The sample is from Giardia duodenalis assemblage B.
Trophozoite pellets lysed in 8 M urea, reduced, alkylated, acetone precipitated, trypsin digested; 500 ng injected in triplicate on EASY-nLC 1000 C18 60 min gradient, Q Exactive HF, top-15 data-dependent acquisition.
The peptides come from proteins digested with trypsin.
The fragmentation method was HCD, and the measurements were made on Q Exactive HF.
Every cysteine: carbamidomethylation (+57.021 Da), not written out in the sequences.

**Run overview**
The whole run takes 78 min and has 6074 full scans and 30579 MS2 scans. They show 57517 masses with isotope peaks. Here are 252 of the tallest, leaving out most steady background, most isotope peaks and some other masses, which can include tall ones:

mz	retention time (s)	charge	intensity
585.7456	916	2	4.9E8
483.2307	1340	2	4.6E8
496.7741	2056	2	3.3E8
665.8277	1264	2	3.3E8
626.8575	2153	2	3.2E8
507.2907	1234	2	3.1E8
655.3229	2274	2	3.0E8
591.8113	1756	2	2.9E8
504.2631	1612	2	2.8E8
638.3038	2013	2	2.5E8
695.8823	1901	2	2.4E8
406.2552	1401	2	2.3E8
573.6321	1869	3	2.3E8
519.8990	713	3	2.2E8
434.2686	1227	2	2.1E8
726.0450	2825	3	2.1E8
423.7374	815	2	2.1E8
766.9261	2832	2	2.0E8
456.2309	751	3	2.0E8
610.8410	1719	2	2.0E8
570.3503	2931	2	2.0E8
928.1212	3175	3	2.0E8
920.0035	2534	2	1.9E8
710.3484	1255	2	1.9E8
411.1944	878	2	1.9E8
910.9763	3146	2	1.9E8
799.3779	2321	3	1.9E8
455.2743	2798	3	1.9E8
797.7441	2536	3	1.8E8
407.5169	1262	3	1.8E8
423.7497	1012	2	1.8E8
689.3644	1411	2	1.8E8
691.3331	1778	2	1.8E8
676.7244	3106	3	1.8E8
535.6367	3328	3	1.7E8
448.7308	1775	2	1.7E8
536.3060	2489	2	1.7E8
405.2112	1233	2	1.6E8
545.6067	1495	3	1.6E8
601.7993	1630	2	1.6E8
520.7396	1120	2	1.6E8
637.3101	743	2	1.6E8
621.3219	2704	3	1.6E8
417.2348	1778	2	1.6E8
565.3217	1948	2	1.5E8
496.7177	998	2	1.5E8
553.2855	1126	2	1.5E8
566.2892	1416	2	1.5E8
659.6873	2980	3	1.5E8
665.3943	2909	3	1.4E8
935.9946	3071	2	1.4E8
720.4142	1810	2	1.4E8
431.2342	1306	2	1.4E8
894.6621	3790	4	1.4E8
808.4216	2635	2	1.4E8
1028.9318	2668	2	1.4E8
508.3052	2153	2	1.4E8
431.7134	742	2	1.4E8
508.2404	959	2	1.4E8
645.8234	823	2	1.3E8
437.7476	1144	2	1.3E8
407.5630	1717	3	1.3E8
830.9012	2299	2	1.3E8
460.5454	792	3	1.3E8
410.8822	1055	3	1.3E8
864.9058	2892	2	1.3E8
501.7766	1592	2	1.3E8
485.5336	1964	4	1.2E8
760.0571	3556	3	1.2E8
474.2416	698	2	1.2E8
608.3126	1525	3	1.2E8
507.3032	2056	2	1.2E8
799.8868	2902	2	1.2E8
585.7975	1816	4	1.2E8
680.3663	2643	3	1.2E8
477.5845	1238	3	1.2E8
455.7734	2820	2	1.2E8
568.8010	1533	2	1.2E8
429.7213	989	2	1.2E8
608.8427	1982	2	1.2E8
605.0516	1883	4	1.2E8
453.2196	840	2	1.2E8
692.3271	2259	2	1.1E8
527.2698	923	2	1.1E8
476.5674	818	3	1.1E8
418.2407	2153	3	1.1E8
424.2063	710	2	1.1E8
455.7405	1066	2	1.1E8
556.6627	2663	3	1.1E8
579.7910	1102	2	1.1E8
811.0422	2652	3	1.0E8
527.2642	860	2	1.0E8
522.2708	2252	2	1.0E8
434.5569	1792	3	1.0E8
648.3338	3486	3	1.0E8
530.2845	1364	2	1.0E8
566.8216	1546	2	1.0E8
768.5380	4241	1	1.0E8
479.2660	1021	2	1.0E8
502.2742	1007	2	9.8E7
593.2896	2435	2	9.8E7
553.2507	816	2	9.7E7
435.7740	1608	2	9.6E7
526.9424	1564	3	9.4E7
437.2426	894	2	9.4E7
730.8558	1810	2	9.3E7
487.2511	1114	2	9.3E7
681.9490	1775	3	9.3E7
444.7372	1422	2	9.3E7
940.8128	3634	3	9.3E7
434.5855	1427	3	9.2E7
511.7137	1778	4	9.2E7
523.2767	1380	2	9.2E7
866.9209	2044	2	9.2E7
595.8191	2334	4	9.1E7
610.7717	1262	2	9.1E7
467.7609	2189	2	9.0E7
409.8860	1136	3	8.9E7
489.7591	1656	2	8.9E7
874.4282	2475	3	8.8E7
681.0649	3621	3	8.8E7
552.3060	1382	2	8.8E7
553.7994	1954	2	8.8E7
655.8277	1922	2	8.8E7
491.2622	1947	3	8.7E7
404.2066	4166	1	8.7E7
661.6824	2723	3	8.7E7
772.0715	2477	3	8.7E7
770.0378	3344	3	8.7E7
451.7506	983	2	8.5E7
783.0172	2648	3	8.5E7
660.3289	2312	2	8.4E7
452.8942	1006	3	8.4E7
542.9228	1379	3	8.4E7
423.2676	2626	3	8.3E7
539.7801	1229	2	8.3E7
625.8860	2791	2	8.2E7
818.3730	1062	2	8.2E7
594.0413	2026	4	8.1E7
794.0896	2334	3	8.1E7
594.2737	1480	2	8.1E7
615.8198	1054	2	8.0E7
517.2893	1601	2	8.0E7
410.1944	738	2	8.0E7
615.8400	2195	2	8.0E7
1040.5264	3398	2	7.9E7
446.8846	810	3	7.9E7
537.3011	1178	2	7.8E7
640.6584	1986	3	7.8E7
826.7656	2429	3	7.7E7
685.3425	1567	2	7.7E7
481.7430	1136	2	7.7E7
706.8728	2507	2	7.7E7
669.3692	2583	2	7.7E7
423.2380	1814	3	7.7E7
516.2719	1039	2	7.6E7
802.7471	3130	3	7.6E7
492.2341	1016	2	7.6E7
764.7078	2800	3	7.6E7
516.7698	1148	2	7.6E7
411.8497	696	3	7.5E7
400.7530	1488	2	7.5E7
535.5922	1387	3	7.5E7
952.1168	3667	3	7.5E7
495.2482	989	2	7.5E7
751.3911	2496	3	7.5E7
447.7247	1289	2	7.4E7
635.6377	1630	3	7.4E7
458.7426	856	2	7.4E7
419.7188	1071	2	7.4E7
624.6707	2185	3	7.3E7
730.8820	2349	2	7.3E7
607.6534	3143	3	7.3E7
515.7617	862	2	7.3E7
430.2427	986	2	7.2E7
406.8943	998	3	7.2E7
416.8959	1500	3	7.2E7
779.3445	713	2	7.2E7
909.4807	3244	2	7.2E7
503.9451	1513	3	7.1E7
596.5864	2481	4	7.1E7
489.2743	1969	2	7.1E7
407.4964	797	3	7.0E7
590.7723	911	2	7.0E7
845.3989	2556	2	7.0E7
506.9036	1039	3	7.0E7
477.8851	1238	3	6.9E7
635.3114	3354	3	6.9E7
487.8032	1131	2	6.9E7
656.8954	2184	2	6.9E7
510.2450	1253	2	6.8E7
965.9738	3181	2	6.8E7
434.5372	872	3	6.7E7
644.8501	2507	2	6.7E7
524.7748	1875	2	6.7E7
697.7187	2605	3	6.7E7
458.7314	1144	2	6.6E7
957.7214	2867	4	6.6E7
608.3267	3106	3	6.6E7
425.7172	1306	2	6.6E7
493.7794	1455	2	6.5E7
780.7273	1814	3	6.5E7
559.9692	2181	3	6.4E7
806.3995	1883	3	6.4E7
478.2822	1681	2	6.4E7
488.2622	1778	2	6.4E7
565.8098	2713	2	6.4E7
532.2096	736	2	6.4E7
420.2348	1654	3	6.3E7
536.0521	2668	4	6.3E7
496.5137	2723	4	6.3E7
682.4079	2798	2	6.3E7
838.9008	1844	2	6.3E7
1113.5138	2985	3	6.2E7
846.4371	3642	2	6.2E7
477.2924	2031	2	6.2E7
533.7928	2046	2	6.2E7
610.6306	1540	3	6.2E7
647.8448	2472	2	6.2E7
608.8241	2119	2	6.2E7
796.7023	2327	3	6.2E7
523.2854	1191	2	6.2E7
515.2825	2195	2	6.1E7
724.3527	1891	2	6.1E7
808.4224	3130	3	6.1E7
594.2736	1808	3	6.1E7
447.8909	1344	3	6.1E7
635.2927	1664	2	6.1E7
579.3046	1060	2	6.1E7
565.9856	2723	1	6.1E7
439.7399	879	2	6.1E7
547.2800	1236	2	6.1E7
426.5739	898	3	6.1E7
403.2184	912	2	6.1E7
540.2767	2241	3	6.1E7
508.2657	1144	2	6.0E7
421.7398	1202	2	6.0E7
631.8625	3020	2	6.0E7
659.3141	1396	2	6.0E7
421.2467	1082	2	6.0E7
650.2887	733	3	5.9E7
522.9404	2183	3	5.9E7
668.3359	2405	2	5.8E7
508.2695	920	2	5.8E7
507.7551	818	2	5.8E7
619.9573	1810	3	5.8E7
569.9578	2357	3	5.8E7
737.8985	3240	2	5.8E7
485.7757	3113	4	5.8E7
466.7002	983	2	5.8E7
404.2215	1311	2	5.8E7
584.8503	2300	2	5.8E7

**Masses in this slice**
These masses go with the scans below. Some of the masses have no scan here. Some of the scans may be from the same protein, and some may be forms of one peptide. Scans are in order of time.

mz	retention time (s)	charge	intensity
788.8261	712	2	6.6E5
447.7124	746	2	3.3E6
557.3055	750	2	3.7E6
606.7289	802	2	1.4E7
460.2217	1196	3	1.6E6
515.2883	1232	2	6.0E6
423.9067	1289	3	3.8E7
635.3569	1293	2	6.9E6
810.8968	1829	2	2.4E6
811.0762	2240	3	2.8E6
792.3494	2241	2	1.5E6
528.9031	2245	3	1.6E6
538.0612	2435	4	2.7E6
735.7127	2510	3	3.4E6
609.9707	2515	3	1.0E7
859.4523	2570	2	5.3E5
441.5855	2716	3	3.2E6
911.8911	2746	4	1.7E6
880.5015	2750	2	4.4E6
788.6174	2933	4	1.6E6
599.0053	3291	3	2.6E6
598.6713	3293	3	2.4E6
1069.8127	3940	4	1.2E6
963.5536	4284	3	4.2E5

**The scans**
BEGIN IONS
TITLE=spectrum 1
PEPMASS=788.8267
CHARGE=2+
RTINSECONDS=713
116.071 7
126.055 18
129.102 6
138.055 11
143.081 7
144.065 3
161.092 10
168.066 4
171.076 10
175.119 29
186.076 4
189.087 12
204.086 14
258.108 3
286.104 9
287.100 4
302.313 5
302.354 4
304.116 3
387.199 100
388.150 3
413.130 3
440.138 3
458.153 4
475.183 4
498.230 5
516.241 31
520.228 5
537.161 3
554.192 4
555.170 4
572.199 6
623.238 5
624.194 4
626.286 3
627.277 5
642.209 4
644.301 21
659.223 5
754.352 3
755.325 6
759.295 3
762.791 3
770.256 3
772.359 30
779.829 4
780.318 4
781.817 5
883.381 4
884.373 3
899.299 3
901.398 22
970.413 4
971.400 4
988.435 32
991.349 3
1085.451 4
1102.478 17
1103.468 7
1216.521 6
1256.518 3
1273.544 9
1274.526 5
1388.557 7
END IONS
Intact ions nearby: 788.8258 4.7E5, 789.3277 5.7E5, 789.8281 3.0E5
ID: STDGNNSEQQEPDR
How sure: secure
Assigned peaks:
175.119  y1
387.199  y3
516.241  y4
644.301  y5
772.359  y6
901.398  y7
988.435  y8
1102.478  y9
1216.521  y10
1273.544  y11
1388.557  y12
189.087  b2
304.116  b3
475.183  b5
498.230  y4-H2O
626.286  y5-H2O
627.277  y5-NH3
754.352  y6-H2O
884.373  y7-NH3
971.400  y8-NH3
1085.451  y9-NH3
1256.518  y11-NH3
171.076  b2-H2O
286.104  b3-H2O
458.153  b5-NH3
572.199  b6-NH3
659.223  b7-NH3
161.092  a2
779.829  precursor-H2O²⁺
780.318  precursor-NH3²⁺
258.108  int(EQ)
287.100  int(DGN)
388.150  int(TDGN)

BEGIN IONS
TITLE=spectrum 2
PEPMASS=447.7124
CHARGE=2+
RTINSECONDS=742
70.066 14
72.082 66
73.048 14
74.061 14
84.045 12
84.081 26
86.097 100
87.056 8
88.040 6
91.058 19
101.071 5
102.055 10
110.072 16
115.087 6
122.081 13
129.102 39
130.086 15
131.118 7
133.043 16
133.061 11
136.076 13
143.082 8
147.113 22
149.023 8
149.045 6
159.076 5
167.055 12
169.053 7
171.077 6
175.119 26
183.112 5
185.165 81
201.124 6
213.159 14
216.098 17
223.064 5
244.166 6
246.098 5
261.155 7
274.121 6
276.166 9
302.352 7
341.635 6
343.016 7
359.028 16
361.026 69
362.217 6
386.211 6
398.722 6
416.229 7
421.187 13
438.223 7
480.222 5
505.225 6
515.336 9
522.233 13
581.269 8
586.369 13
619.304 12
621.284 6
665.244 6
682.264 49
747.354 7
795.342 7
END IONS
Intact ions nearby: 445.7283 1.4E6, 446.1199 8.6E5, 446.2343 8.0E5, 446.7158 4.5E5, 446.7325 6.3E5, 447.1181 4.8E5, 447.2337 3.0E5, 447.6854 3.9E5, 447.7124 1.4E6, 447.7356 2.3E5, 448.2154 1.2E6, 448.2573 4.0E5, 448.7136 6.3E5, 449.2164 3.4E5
ID: VICTCGGK
How sure: secure
Assigned peaks:
147.113  y1
261.155  y3
421.187  y4
522.233  y5
682.264  y6
341.635  y6²⁺
795.342  y7
213.159  b2
129.102  y1-H2O
130.086  y1-NH3
665.244  y6-NH3
185.165  a2
274.121  int(IC)
72.082  imm(V)
74.061  imm(T)
84.081  imm(K-NH3)
86.097  imm(L/I)
133.043  imm(C(cam))

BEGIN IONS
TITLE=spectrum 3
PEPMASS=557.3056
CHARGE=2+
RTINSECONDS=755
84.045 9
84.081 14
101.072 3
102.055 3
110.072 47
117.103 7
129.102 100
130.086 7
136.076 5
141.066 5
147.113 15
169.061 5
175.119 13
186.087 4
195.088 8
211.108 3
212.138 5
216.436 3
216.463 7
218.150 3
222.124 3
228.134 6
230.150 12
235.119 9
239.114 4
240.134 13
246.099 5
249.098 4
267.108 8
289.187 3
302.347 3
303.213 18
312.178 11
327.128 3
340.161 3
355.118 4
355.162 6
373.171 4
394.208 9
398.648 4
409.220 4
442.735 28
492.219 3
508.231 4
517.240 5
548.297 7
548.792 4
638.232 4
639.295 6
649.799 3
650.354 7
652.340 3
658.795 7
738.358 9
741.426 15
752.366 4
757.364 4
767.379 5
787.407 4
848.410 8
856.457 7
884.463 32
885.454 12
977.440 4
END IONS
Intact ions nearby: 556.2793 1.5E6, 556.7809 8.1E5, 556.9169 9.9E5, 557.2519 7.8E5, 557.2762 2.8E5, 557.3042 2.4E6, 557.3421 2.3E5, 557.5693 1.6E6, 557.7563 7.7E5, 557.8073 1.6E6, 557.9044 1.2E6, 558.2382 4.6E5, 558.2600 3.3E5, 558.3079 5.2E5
ID: TKPHQEFVK
How sure: secure
Assigned peaks:
147.113  y1
650.354  y5
787.407  y6
394.208  y6²⁺
884.463  y7
442.735  y7²⁺
230.150  b2
129.102  y1-H2O
130.086  y1-NH3
212.138  b2-H2O
548.297  precursor-H2O²⁺
548.792  precursor-NH3²⁺
492.219  int(PHQE)
738.358  int(PHQEFV)
84.045  imm(E-H2O)
84.081  imm(K-NH3)
101.072  imm(Q)
102.055  imm(E)
110.072  imm(H)

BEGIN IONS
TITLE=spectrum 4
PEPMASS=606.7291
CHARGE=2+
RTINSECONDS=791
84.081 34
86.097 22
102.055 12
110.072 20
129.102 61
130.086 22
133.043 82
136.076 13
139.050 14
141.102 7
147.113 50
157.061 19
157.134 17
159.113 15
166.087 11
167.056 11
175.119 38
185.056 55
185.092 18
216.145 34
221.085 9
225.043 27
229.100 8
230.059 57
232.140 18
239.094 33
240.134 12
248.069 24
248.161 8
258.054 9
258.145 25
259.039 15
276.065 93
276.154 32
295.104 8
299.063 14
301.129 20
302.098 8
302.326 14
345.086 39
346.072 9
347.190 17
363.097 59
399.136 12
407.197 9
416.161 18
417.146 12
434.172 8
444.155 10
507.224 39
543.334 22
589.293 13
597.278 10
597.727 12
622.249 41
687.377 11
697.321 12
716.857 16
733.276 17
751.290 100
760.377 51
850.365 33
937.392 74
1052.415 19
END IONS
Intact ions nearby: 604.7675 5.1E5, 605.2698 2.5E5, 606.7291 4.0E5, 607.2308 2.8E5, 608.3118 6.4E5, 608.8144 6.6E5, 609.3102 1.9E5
ID: CDSVEDCAEK
How sure: secure
Assigned peaks:
147.113  y1
276.154  y2
347.190  y3
507.224  y4
622.249  y5
751.290  y6
850.365  y7
937.392  y8
1052.415  y9
276.065  b2
363.097  b3
129.102  y1-H2O
130.086  y1-NH3
258.145  y2-H2O
733.276  y6-H2O
258.054  b2-H2O
345.086  b3-H2O
444.155  b4-H2O
133.043  a1
248.069  a2
597.727  precursor-H2O²⁺
84.081  imm(K-NH3)
102.055  imm(E)

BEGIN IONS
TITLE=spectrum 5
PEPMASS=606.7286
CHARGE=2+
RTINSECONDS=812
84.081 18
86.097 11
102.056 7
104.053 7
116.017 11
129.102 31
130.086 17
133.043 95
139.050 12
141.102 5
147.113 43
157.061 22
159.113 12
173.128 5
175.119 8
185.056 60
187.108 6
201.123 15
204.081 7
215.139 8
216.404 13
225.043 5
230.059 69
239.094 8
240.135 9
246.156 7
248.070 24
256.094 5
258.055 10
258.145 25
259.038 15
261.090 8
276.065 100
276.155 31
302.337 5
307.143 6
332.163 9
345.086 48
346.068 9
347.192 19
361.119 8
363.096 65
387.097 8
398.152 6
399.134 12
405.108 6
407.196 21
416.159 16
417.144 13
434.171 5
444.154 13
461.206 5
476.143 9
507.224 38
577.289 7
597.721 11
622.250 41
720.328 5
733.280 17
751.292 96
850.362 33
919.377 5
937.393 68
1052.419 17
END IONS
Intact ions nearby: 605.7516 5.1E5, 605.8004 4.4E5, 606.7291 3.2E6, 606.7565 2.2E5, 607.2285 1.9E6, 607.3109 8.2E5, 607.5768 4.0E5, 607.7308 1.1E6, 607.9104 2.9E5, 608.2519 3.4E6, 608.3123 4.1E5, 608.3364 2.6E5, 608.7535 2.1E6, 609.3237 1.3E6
The same precursor as scan 4 and at about the same time. The peaks in common include scan 4's y2, y3, y4, y5, y6, y7, y8 and y9.
ID: CDSVEDCAEK
How sure: secure
Assigned peaks:
147.113  y1
276.155  y2
347.192  y3
507.224  y4
622.250  y5
751.292  y6
850.362  y7
937.393  y8
1052.419  y9
276.065  b2
363.096  b3
129.102  y1-H2O
130.086  y1-NH3
258.145  y2-H2O
733.280  y6-H2O
919.377  y8-H2O
258.055  b2-H2O
345.086  b3-H2O
444.154  b4-H2O
133.043  a1
248.070  a2
597.721  precursor-H2O²⁺
159.113  int(SV-CO)
187.108  int(SV)
361.119  int(CAE)
387.097  int(EDC-H2O)
405.108  int(EDC)
476.143  int(EDCA)
84.081  imm(K-NH3)
102.056  imm(E)

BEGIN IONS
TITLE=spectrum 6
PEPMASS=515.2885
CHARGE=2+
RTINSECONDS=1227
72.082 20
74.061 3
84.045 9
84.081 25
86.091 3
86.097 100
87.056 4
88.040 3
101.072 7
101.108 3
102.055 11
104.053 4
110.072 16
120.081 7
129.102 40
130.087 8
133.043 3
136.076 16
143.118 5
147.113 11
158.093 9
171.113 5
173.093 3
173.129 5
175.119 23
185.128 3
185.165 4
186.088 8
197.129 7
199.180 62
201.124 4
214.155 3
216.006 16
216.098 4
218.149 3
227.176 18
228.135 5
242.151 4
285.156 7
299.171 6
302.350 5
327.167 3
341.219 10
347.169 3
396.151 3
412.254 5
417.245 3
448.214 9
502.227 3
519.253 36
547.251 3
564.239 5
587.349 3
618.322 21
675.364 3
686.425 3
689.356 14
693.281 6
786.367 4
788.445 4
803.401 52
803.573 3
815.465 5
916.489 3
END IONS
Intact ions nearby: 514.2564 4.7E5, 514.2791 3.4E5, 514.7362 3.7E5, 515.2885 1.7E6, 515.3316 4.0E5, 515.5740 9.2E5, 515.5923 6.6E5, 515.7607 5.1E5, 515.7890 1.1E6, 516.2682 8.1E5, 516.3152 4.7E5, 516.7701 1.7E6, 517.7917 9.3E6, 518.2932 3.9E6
ID: LINAVATGDR
How sure: secure
Assigned peaks:
175.119  y1
347.169  y3
448.214  y4
519.253  y5
618.322  y6
689.356  y7
803.401  y8
916.489  y9
227.176  b2
341.219  b3
412.254  b4
158.093  y1-NH3
502.227  y5-NH3
199.180  a2
143.118  int(AV-CO)
171.113  int(AV)
173.093  int(AT)
186.088  int(NA)
228.135  int(IN)
242.151  int(AVA)
285.156  int(NAV)
299.171  int(INA)
72.082  imm(V)
74.061  imm(T)
86.097  imm(L/I)
87.056  imm(N)
88.040  imm(D)

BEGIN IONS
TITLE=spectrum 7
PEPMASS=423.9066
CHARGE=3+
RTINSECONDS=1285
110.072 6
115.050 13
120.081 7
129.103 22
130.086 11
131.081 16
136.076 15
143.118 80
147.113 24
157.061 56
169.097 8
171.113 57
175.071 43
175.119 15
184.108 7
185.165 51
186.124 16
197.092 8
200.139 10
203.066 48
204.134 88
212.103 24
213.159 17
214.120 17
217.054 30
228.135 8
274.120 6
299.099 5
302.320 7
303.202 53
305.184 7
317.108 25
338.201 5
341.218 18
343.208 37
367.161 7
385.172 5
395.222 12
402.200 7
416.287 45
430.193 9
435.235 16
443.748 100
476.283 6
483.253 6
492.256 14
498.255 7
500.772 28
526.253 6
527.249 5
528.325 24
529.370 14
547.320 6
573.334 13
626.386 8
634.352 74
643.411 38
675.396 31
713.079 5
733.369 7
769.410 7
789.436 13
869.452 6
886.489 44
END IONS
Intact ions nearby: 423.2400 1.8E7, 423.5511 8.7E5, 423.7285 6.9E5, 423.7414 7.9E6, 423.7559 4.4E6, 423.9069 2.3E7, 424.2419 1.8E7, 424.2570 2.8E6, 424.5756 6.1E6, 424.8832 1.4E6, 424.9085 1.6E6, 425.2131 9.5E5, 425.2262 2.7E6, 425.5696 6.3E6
ID: VAVNPNFGKPAR
How sure: secure
Assigned peaks:
175.119  y1
343.208  y3
528.325  y5
675.396  y6
338.201  y6²⁺
789.436  y7
395.222  y7²⁺
886.489  y8
443.748  y8²⁺
500.772  y9²⁺
171.113  b2
435.235  y8-NH3²⁺
492.256  y9-NH3²⁺
143.118  a2
120.081  imm(F)

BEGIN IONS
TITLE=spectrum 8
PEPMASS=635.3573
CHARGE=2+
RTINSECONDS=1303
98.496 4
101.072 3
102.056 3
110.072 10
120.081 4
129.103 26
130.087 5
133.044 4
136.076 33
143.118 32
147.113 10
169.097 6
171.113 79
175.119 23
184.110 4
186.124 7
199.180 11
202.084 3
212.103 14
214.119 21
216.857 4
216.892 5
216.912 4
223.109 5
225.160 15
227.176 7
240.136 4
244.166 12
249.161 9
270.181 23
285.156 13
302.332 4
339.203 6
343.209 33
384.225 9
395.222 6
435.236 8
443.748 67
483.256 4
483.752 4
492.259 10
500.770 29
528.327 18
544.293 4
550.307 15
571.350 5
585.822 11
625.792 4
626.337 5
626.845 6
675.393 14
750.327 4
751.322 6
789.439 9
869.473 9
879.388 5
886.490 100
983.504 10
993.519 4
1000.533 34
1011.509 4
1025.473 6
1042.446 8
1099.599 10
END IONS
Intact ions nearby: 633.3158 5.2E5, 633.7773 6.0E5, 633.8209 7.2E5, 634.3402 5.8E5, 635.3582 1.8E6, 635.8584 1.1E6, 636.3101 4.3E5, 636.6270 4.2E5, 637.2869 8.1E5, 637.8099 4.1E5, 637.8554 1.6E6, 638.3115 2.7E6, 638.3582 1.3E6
The same neutral mass as scan 7, at another charge and at about the same time. Recurring here: that scan's y3, y5, y6, y7, y7²⁺, y8, y8²⁺ and y9²⁺.
ID: VAVNPNFGKPAR
How sure: secure
Assigned peaks:
175.119  y1
343.209  y3
528.327  y5
675.393  y6
789.439  y7
395.222  y7²⁺
886.490  y8
443.748  y8²⁺
1000.533  y9
500.770  y9²⁺
1099.599  y10
550.307  y10²⁺
585.822  y11²⁺
171.113  b2
270.181  b3
384.225  b4
435.236  y8-NH3²⁺
983.504  y9-NH3
492.259  y9-NH3²⁺
143.118  a2
626.845  precursor-NH3²⁺
169.097  int(PA)
184.110  int(NP-CO)
186.124  int(GK)
212.103  int(NP)
214.119  int(VN)
285.156  int(AVN)
120.081  imm(F)

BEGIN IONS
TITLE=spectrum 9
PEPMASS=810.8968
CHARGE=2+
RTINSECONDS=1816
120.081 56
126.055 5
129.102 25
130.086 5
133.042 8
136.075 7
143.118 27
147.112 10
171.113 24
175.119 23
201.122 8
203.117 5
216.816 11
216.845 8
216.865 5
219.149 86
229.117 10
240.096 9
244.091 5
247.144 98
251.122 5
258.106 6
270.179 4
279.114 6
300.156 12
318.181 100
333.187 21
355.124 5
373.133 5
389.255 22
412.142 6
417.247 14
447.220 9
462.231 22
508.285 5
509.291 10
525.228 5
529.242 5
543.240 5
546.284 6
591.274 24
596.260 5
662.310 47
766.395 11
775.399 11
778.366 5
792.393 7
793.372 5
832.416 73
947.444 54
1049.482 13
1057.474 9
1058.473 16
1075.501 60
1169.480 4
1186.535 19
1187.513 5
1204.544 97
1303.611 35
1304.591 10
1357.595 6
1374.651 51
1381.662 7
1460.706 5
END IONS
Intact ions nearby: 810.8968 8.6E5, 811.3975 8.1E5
ID: FVAVEQDGLAEEGTR
How sure: secure
Assigned peaks:
175.119  y1
333.187  y3
462.231  y4
591.274  y5
662.310  y6
775.399  y7
832.416  y8
947.444  y9
1075.501  y10
1204.544  y11
1303.611  y12
1374.651  y13
247.144  b2
318.181  b3
417.247  b4
1058.473  y10-NH3
1186.535  y11-H2O
1187.513  y11-NH3
219.149  a2
389.255  a4
143.118  int(VA-CO)
171.113  int(VA)
201.122  int(VE-CO)
229.117  int(VE)
240.096  int(EQ-H2O)
244.091  int(QD)
258.106  int(EQ)
270.179  int(VAV)
300.156  int(AVE)
355.124  int(EQD-H2O)
373.133  int(EQD)
120.081  imm(F)

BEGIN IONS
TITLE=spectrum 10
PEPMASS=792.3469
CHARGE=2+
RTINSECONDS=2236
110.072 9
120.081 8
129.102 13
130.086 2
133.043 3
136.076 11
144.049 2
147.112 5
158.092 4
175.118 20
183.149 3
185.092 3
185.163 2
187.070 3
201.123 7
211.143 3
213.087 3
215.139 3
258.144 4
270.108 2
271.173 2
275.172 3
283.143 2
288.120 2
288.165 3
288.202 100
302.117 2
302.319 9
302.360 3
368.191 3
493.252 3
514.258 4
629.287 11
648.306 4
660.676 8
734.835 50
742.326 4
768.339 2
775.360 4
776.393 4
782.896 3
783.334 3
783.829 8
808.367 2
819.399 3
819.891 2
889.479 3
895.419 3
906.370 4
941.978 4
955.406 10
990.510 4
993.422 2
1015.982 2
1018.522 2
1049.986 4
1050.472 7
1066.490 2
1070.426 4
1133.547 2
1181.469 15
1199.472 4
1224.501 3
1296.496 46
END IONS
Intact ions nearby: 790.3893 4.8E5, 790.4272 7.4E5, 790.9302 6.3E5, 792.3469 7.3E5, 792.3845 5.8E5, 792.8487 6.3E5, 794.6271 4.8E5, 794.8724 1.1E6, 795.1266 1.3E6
ID: DLREDFCGGMDIR
How sure: secure
Assigned peaks:
175.118  y1
288.202  y2
648.306  y6
955.406  y8
1070.426  y9
1199.472  y10
734.835  y12²⁺
514.258  b4
629.287  b5
1181.469  b10
1296.496  b11
158.092  y1-NH3
271.173  y2-NH3
368.191  b3-NH3
201.123  a2
783.334  precursor-H2O²⁺
783.829  precursor-NH3²⁺
120.081  imm(F)
133.043  imm(C(cam))

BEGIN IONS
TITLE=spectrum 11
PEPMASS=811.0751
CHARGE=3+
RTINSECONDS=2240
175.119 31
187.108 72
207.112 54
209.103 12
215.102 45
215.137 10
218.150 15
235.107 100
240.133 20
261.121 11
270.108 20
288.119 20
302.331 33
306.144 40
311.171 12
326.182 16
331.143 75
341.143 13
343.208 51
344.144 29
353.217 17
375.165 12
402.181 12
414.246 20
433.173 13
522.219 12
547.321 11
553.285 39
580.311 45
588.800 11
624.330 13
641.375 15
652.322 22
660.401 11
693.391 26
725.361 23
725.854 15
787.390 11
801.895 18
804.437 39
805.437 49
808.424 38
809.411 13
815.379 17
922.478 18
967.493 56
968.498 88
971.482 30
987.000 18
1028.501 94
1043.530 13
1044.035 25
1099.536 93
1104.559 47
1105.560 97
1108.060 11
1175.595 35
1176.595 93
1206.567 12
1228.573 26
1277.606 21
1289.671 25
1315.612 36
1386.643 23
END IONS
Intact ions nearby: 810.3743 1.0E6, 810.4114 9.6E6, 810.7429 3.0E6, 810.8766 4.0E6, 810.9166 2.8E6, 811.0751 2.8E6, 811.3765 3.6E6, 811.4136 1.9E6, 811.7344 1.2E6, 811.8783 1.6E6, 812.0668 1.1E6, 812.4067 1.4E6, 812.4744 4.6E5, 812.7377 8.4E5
ID: DVELENLNTELKDQQDEIKR with an M+2 precursor
How sure: probable
Assigned peaks:
175.119  y1
580.311  y9²⁺
922.478  y15²⁺
987.000  y16²⁺
1108.060  y18²⁺
215.102  b2
344.144  b3
187.108  a2

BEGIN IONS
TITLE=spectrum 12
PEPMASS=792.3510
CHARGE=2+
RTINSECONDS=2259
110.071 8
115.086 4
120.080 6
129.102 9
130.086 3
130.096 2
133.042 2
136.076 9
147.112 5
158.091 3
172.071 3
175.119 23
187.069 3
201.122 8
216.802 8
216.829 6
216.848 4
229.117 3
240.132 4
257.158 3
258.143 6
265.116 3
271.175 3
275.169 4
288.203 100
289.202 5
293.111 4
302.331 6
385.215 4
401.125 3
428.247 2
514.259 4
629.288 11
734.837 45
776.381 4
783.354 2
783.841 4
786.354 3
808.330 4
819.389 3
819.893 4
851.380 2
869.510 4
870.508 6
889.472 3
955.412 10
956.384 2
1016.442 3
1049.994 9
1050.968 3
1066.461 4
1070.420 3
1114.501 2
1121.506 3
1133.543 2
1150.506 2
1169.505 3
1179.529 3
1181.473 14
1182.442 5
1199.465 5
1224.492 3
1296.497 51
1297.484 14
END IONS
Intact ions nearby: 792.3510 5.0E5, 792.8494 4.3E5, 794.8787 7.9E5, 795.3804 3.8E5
Same precursor as scan 10 and at about the same time. Recurring here: scan 10's b10, b11, y1, y2, y8, y9, y10 and y12²⁺.
ID: DLREDFCGGMDIR
How sure: secure
Assigned peaks:
175.119  y1
288.203  y2
808.330  y7
955.412  y8
1070.420  y9
1199.465  y10
734.837  y12²⁺
229.117  b2
385.215  b3
514.259  b4
629.288  b5
1181.473  b10
1296.497  b11
158.091  y1-NH3
271.175  y2-NH3
1182.442  y10-NH3
201.122  a2
783.354  precursor-H2O²⁺
783.841  precursor-NH3²⁺
120.080  imm(F)
133.042  imm(C(cam))

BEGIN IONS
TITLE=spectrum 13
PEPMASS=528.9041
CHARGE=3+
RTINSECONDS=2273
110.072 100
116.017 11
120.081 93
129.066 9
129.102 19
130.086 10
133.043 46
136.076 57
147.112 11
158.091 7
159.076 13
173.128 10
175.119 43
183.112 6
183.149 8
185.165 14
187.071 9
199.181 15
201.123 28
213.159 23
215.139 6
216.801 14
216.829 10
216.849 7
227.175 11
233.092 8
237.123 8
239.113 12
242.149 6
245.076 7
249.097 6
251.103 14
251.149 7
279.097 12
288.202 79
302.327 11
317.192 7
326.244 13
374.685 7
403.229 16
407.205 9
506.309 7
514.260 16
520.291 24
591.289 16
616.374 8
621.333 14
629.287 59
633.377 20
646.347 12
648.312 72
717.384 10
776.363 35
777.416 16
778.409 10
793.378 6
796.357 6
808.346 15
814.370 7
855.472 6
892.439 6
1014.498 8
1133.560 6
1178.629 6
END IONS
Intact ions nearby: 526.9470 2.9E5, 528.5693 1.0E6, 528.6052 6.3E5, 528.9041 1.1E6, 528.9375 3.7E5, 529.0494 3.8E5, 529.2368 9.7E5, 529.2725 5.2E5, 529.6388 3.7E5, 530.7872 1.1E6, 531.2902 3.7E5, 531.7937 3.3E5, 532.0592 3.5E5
ID: DLREDFCGGMDIR with an M+1 precursor
How sure: secure
Assigned peaks:
175.119  y1
288.202  y2
403.229  y3
591.289  y5
648.312  y6
808.346  y7
514.260  b4
629.287  b5
776.363  b6
158.091  y1-NH3
201.123  a2
245.076  int(ED)
120.081  imm(F)
133.043  imm(C(cam))

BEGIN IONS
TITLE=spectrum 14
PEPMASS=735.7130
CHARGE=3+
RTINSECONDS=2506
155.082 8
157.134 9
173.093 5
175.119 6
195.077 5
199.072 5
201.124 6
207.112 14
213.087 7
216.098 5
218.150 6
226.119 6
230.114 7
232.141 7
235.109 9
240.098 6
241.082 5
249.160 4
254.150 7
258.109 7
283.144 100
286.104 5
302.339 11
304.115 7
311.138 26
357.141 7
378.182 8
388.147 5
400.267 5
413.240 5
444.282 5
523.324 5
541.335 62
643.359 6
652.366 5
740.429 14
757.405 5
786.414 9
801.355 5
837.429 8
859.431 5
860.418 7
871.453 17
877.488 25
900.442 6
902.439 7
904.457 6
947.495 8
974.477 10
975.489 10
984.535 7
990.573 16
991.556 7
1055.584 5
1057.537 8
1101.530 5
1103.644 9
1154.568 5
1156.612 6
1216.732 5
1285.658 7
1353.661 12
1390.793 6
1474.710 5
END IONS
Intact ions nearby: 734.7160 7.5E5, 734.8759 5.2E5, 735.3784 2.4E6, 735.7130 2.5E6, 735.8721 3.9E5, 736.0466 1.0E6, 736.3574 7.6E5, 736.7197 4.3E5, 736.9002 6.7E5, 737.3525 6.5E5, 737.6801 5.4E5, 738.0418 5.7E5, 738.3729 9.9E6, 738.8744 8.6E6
ID: YFSDTAESSLLLHAQPPTVK with an M+1 precursor
How sure: probable
Assigned peaks:
444.282  y4
541.335  y5
740.429  y7
877.488  y8
990.573  y9
1103.644  y10
1216.732  y11
1390.793  y13
947.495  y18²⁺
311.138  b2
523.324  y5-H2O
652.366  y6-NH3
283.144  a2
155.082  int(TA-H2O)
173.093  int(TA)
201.124  int(SL)
207.112  int(FS-CO)
226.119  int(QP)
235.109  int(FS)
286.104  int(SDT-H2O)
304.115  int(SDT)

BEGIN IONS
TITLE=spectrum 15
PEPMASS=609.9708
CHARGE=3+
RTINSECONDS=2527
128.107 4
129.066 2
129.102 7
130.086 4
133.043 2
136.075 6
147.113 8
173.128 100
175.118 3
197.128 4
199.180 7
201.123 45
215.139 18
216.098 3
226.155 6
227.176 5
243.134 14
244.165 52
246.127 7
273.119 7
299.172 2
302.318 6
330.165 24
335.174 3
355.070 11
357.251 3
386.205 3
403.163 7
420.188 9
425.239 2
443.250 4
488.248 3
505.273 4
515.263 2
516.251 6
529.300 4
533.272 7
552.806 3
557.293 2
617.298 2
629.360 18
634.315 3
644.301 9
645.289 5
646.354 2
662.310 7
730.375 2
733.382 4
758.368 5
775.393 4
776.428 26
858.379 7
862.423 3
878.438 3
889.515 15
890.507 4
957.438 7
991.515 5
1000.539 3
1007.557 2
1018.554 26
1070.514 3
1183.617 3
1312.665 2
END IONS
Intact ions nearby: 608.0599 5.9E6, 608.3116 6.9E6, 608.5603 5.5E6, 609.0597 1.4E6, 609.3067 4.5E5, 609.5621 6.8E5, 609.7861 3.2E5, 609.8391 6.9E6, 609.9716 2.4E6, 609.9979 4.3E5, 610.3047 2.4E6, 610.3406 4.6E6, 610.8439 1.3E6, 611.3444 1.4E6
ID: LECIELLVEQEHGMK
How sure: secure
Assigned peaks:
147.113  y1
335.174  y3
858.379  y7
957.438  y8
1070.514  y9
1183.617  y10
1312.665  y11
243.134  b2
403.163  b3
516.251  b4
645.289  b5
758.368  b6
129.102  y1-H2O
130.086  y1-NH3
215.139  a2
617.298  a5
730.375  a6
133.043  imm(C(cam))

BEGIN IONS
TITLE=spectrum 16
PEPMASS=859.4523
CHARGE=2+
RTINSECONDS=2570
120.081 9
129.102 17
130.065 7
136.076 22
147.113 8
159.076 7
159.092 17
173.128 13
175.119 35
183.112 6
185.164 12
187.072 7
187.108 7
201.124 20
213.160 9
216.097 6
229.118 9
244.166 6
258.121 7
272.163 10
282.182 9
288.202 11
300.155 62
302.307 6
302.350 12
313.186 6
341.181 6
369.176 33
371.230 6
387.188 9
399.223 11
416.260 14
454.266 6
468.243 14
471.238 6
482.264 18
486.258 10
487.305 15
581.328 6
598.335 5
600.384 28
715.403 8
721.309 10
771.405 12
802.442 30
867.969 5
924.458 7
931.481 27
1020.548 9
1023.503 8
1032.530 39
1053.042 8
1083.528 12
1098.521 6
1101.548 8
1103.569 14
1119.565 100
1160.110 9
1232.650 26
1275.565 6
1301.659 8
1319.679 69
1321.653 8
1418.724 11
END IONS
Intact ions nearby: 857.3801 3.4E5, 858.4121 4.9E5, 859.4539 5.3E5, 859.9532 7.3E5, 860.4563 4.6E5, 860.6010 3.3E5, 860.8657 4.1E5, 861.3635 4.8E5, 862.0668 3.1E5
ID: ADIVSLSTESDLAQIR
How sure: secure
Assigned peaks:
175.119  y1
288.202  y2
416.260  y3
487.305  y4
600.384  y5
715.403  y6
802.442  y7
931.481  y8
1032.530  y9
1119.565  y10
1232.650  y11
1319.679  y12
187.072  b2
300.155  b3
399.223  b4
486.258  b5
1101.548  y10-H2O
1301.659  y12-H2O
468.243  b5-H2O
581.328  b6-H2O
159.076  a2
272.163  a3
371.230  a4
173.128  int(SL-CO)
183.112  int(SL-H2O)
185.164  int(IV-CO)
187.108  int(VS)
201.124  int(SL)
213.160  int(IV)
229.118  int(DI)
313.186  int(LAQ)
387.188  int(SDLA)

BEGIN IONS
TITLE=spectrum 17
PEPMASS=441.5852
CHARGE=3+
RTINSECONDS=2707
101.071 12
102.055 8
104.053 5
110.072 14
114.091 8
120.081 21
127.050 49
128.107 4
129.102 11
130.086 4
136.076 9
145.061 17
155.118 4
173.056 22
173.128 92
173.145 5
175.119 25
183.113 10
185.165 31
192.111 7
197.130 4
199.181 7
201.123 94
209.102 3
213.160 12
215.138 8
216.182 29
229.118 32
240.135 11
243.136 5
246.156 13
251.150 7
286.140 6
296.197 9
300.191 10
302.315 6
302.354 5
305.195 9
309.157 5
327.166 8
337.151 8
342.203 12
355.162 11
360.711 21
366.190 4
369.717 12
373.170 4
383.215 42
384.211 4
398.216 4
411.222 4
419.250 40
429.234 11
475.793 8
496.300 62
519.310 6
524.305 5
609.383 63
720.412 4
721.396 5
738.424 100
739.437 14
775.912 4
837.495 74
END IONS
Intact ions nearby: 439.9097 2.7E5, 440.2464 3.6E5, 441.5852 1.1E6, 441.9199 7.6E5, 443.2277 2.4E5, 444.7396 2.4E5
ID: GDLSIVEILHAR
How sure: secure
Assigned peaks:
175.119  y1
246.156  y2
383.215  y3
192.111  y3²⁺
496.300  y4
609.383  y5
305.195  y5²⁺
738.424  y6
369.717  y6²⁺
837.495  y7
419.250  y7²⁺
475.793  y8²⁺
519.310  y9²⁺
173.056  b2
286.140  b3
373.170  b4
366.190  y3-NH3
720.412  y6-H2O
721.396  y6-NH3
360.711  y6-H2O²⁺
355.162  b4-H2O
145.061  a2
173.128  int(LS-CO)
183.113  int(LS-H2O)
185.165  int(IV-CO)
201.123  int(LS)
209.102  int(HA)
213.160  int(IV)
215.138  int(EI-CO)
229.118  int(DL)
243.136  int(EI)
251.150  int(LH)
300.191  int(SIV)
342.203  int(IVE)
429.234  int(DLSI)
102.055  imm(E)
110.072  imm(H)

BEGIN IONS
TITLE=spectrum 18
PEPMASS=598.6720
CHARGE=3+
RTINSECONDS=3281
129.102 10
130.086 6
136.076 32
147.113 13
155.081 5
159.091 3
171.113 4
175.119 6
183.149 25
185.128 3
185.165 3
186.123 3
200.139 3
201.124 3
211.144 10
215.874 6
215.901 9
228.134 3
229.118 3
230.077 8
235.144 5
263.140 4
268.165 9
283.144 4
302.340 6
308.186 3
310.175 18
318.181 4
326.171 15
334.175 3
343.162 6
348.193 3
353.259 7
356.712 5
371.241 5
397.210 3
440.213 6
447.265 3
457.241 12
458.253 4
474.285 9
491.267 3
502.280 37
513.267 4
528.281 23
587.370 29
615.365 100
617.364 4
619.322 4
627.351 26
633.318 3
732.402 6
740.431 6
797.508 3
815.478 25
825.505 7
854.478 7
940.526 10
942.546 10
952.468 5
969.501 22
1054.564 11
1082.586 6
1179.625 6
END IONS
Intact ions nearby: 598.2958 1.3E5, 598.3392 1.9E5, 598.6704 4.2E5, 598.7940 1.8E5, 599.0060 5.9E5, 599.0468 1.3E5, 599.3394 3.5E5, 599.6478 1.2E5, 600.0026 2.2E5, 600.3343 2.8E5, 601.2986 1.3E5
ID: RITMLPIDNLVAFYK
How sure: secure
Assigned peaks:
147.113  y1
310.175  y2
457.241  y3
528.281  y4
627.351  y5
740.431  y6
854.478  y7
969.501  y8
1082.586  y9
1179.625  y10
371.241  b3
186.123  b3²⁺
502.280  b4
615.365  b5
308.186  b5²⁺
356.712  b6²⁺
825.505  b7
940.526  b8
1054.564  b9
129.102  y1-H2O
130.086  y1-NH3
440.213  y3-NH3
952.468  y8-NH3
348.193  b6-NH3²⁺
474.285  a4
587.370  a5
797.508  a7
171.113  int(VA)
183.149  int(LP-CO)
200.139  int(NL-CO)
201.124  int(ID-CO)
211.144  int(LP)
228.134  int(NL)
229.118  int(ID)
230.077  int(DN)
318.181  int(VAF)
326.171  int(PID)
343.162  int(IDN)
136.076  imm(Y)

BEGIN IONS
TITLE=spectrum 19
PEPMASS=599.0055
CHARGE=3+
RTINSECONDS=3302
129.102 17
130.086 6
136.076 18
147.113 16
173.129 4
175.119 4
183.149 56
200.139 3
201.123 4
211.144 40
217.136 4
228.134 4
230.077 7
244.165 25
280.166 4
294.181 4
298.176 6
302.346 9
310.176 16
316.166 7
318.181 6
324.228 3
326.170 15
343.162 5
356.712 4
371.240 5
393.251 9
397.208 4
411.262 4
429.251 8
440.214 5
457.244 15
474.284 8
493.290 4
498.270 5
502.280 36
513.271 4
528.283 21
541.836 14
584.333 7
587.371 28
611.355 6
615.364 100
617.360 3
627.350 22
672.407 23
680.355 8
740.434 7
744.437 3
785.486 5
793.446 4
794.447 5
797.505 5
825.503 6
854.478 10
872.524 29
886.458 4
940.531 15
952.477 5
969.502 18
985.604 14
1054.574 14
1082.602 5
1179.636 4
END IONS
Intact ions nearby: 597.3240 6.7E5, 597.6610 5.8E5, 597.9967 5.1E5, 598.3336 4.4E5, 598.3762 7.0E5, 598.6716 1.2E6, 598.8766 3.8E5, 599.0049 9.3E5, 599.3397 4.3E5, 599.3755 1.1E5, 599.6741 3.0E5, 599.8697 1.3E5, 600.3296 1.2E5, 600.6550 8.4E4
ID: RITMLPIDNLVAFYK with an M+1 precursor
How sure: secure
Assigned peaks:
147.113  y1
310.176  y2
457.244  y3
528.283  y4
627.350  y5
740.434  y6
854.478  y7
969.502  y8
1179.636  y10
371.240  b3
502.280  b4
615.364  b5
356.712  b6²⁺
825.503  b7
940.531  b8
1054.574  b9
584.333  b10²⁺
129.102  y1-H2O
130.086  y1-NH3
440.214  y3-NH3
952.477  y8-NH3
474.284  a4
587.371  a5
797.505  a7
183.149  int(LP-CO)
200.139  int(NL-CO)
211.144  int(LP)
228.134  int(NL)
230.077  int(DN)
318.181  int(VAF)
324.228  int(LPI)
326.170  int(PID)
343.162  int(IDN)
136.076  imm(Y)

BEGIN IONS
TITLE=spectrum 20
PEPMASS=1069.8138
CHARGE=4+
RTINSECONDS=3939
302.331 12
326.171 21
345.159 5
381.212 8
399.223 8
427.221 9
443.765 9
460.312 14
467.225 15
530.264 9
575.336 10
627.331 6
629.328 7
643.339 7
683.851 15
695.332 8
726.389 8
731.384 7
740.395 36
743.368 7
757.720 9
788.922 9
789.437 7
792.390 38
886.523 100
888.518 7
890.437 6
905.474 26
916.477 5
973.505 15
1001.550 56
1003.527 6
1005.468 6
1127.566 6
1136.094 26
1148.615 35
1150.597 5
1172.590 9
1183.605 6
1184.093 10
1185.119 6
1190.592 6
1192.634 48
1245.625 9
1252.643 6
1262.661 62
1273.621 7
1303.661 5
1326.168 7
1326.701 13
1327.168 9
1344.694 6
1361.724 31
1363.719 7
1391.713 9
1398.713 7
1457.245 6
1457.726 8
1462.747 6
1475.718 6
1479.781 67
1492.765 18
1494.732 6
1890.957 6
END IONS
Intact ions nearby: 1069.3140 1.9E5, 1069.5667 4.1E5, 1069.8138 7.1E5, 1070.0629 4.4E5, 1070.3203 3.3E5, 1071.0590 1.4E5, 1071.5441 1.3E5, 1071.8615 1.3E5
ID: LKETLLGHSSADNLPPGTNPLDIPSTLMVNFDPTLDSLLK with an M+2 precursor
How sure: probable
Assigned peaks:
460.312  y4
575.336  y5
886.523  y8
443.765  y8²⁺
1001.550  y9
1148.615  y10
1262.661  y11
1361.724  y12
1492.765  y13
1890.957  y17
1252.643  b12
683.851  b13²⁺
1479.781  b14
740.395  b14²⁺
788.922  b15²⁺
916.477  b18²⁺
973.505  b19²⁺
1136.094  b22²⁺
757.720  b22³⁺
1192.634  b23²⁺
1391.713  b27²⁺
1457.245  b28²⁺
1245.625  y11-NH3
1344.694  y12-NH3
1475.718  y13-NH3
1462.747  b14-NH3
731.384  b14-H2O²⁺
1127.566  b22-NH3²⁺
1183.605  b23-H2O²⁺
1184.093  b23-NH3²⁺
1326.168  b26-H2O²⁺
1326.701  b26-NH3²⁺
326.171  int(PLD)
345.159  int(MVN)
399.223  int(IPST)
427.221  int(DPTL)
467.225  int(PPGTN)
530.264  int(PSTLM)
627.331  int(PTLDSL)
629.328  int(PSTLMV)

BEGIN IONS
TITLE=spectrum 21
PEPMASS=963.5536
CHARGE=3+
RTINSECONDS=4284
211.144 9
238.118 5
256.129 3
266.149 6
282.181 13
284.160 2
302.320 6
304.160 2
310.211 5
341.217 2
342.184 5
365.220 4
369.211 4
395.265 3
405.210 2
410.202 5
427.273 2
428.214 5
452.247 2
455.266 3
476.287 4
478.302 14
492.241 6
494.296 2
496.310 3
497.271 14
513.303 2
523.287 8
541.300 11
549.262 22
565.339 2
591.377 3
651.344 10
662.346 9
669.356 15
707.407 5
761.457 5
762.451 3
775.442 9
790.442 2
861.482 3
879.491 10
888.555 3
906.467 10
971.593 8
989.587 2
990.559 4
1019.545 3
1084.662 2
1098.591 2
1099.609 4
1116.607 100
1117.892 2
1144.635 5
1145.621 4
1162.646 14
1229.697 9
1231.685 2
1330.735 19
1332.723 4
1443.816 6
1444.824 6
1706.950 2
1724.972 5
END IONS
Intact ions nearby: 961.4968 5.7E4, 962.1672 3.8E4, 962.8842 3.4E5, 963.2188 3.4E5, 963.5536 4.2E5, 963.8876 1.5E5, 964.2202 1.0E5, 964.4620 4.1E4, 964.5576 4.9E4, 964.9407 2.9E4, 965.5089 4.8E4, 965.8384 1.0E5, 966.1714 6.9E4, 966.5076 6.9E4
ID: no peptide assigned

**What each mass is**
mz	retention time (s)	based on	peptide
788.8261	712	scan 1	STDGNNSEQQEPDR
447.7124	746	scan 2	VICTCGGK
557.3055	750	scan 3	TKPHQEFVK
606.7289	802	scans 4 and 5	CDSVEDCAEK
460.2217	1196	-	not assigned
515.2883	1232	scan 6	LINAVATGDR
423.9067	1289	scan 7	VAVNPNFGKPAR
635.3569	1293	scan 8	VAVNPNFGKPAR
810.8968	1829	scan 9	FVAVEQDGLAEEGTR
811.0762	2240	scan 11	DVELENLNTELKDQQDEIKR with an M+2 precursor
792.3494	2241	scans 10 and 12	DLREDFCGGMDIR
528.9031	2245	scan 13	DLREDFCGGMDIR with an M+1 precursor
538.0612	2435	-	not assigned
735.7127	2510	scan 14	YFSDTAESSLLLHAQPPTVK with an M+1 precursor
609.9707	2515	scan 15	LECIELLVEQEHGMK
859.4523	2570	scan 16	ADIVSLSTESDLAQIR
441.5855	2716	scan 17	GDLSIVEILHAR
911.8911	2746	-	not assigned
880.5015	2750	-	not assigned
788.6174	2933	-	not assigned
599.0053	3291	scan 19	RITMLPIDNLVAFYK with an M+1 precursor
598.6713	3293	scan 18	RITMLPIDNLVAFYK
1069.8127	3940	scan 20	LKETLLGHSSADNLPPGTNPLDIPSTLMVNFDPTLDSLLK with an M+2 precursor
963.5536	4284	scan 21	not assigned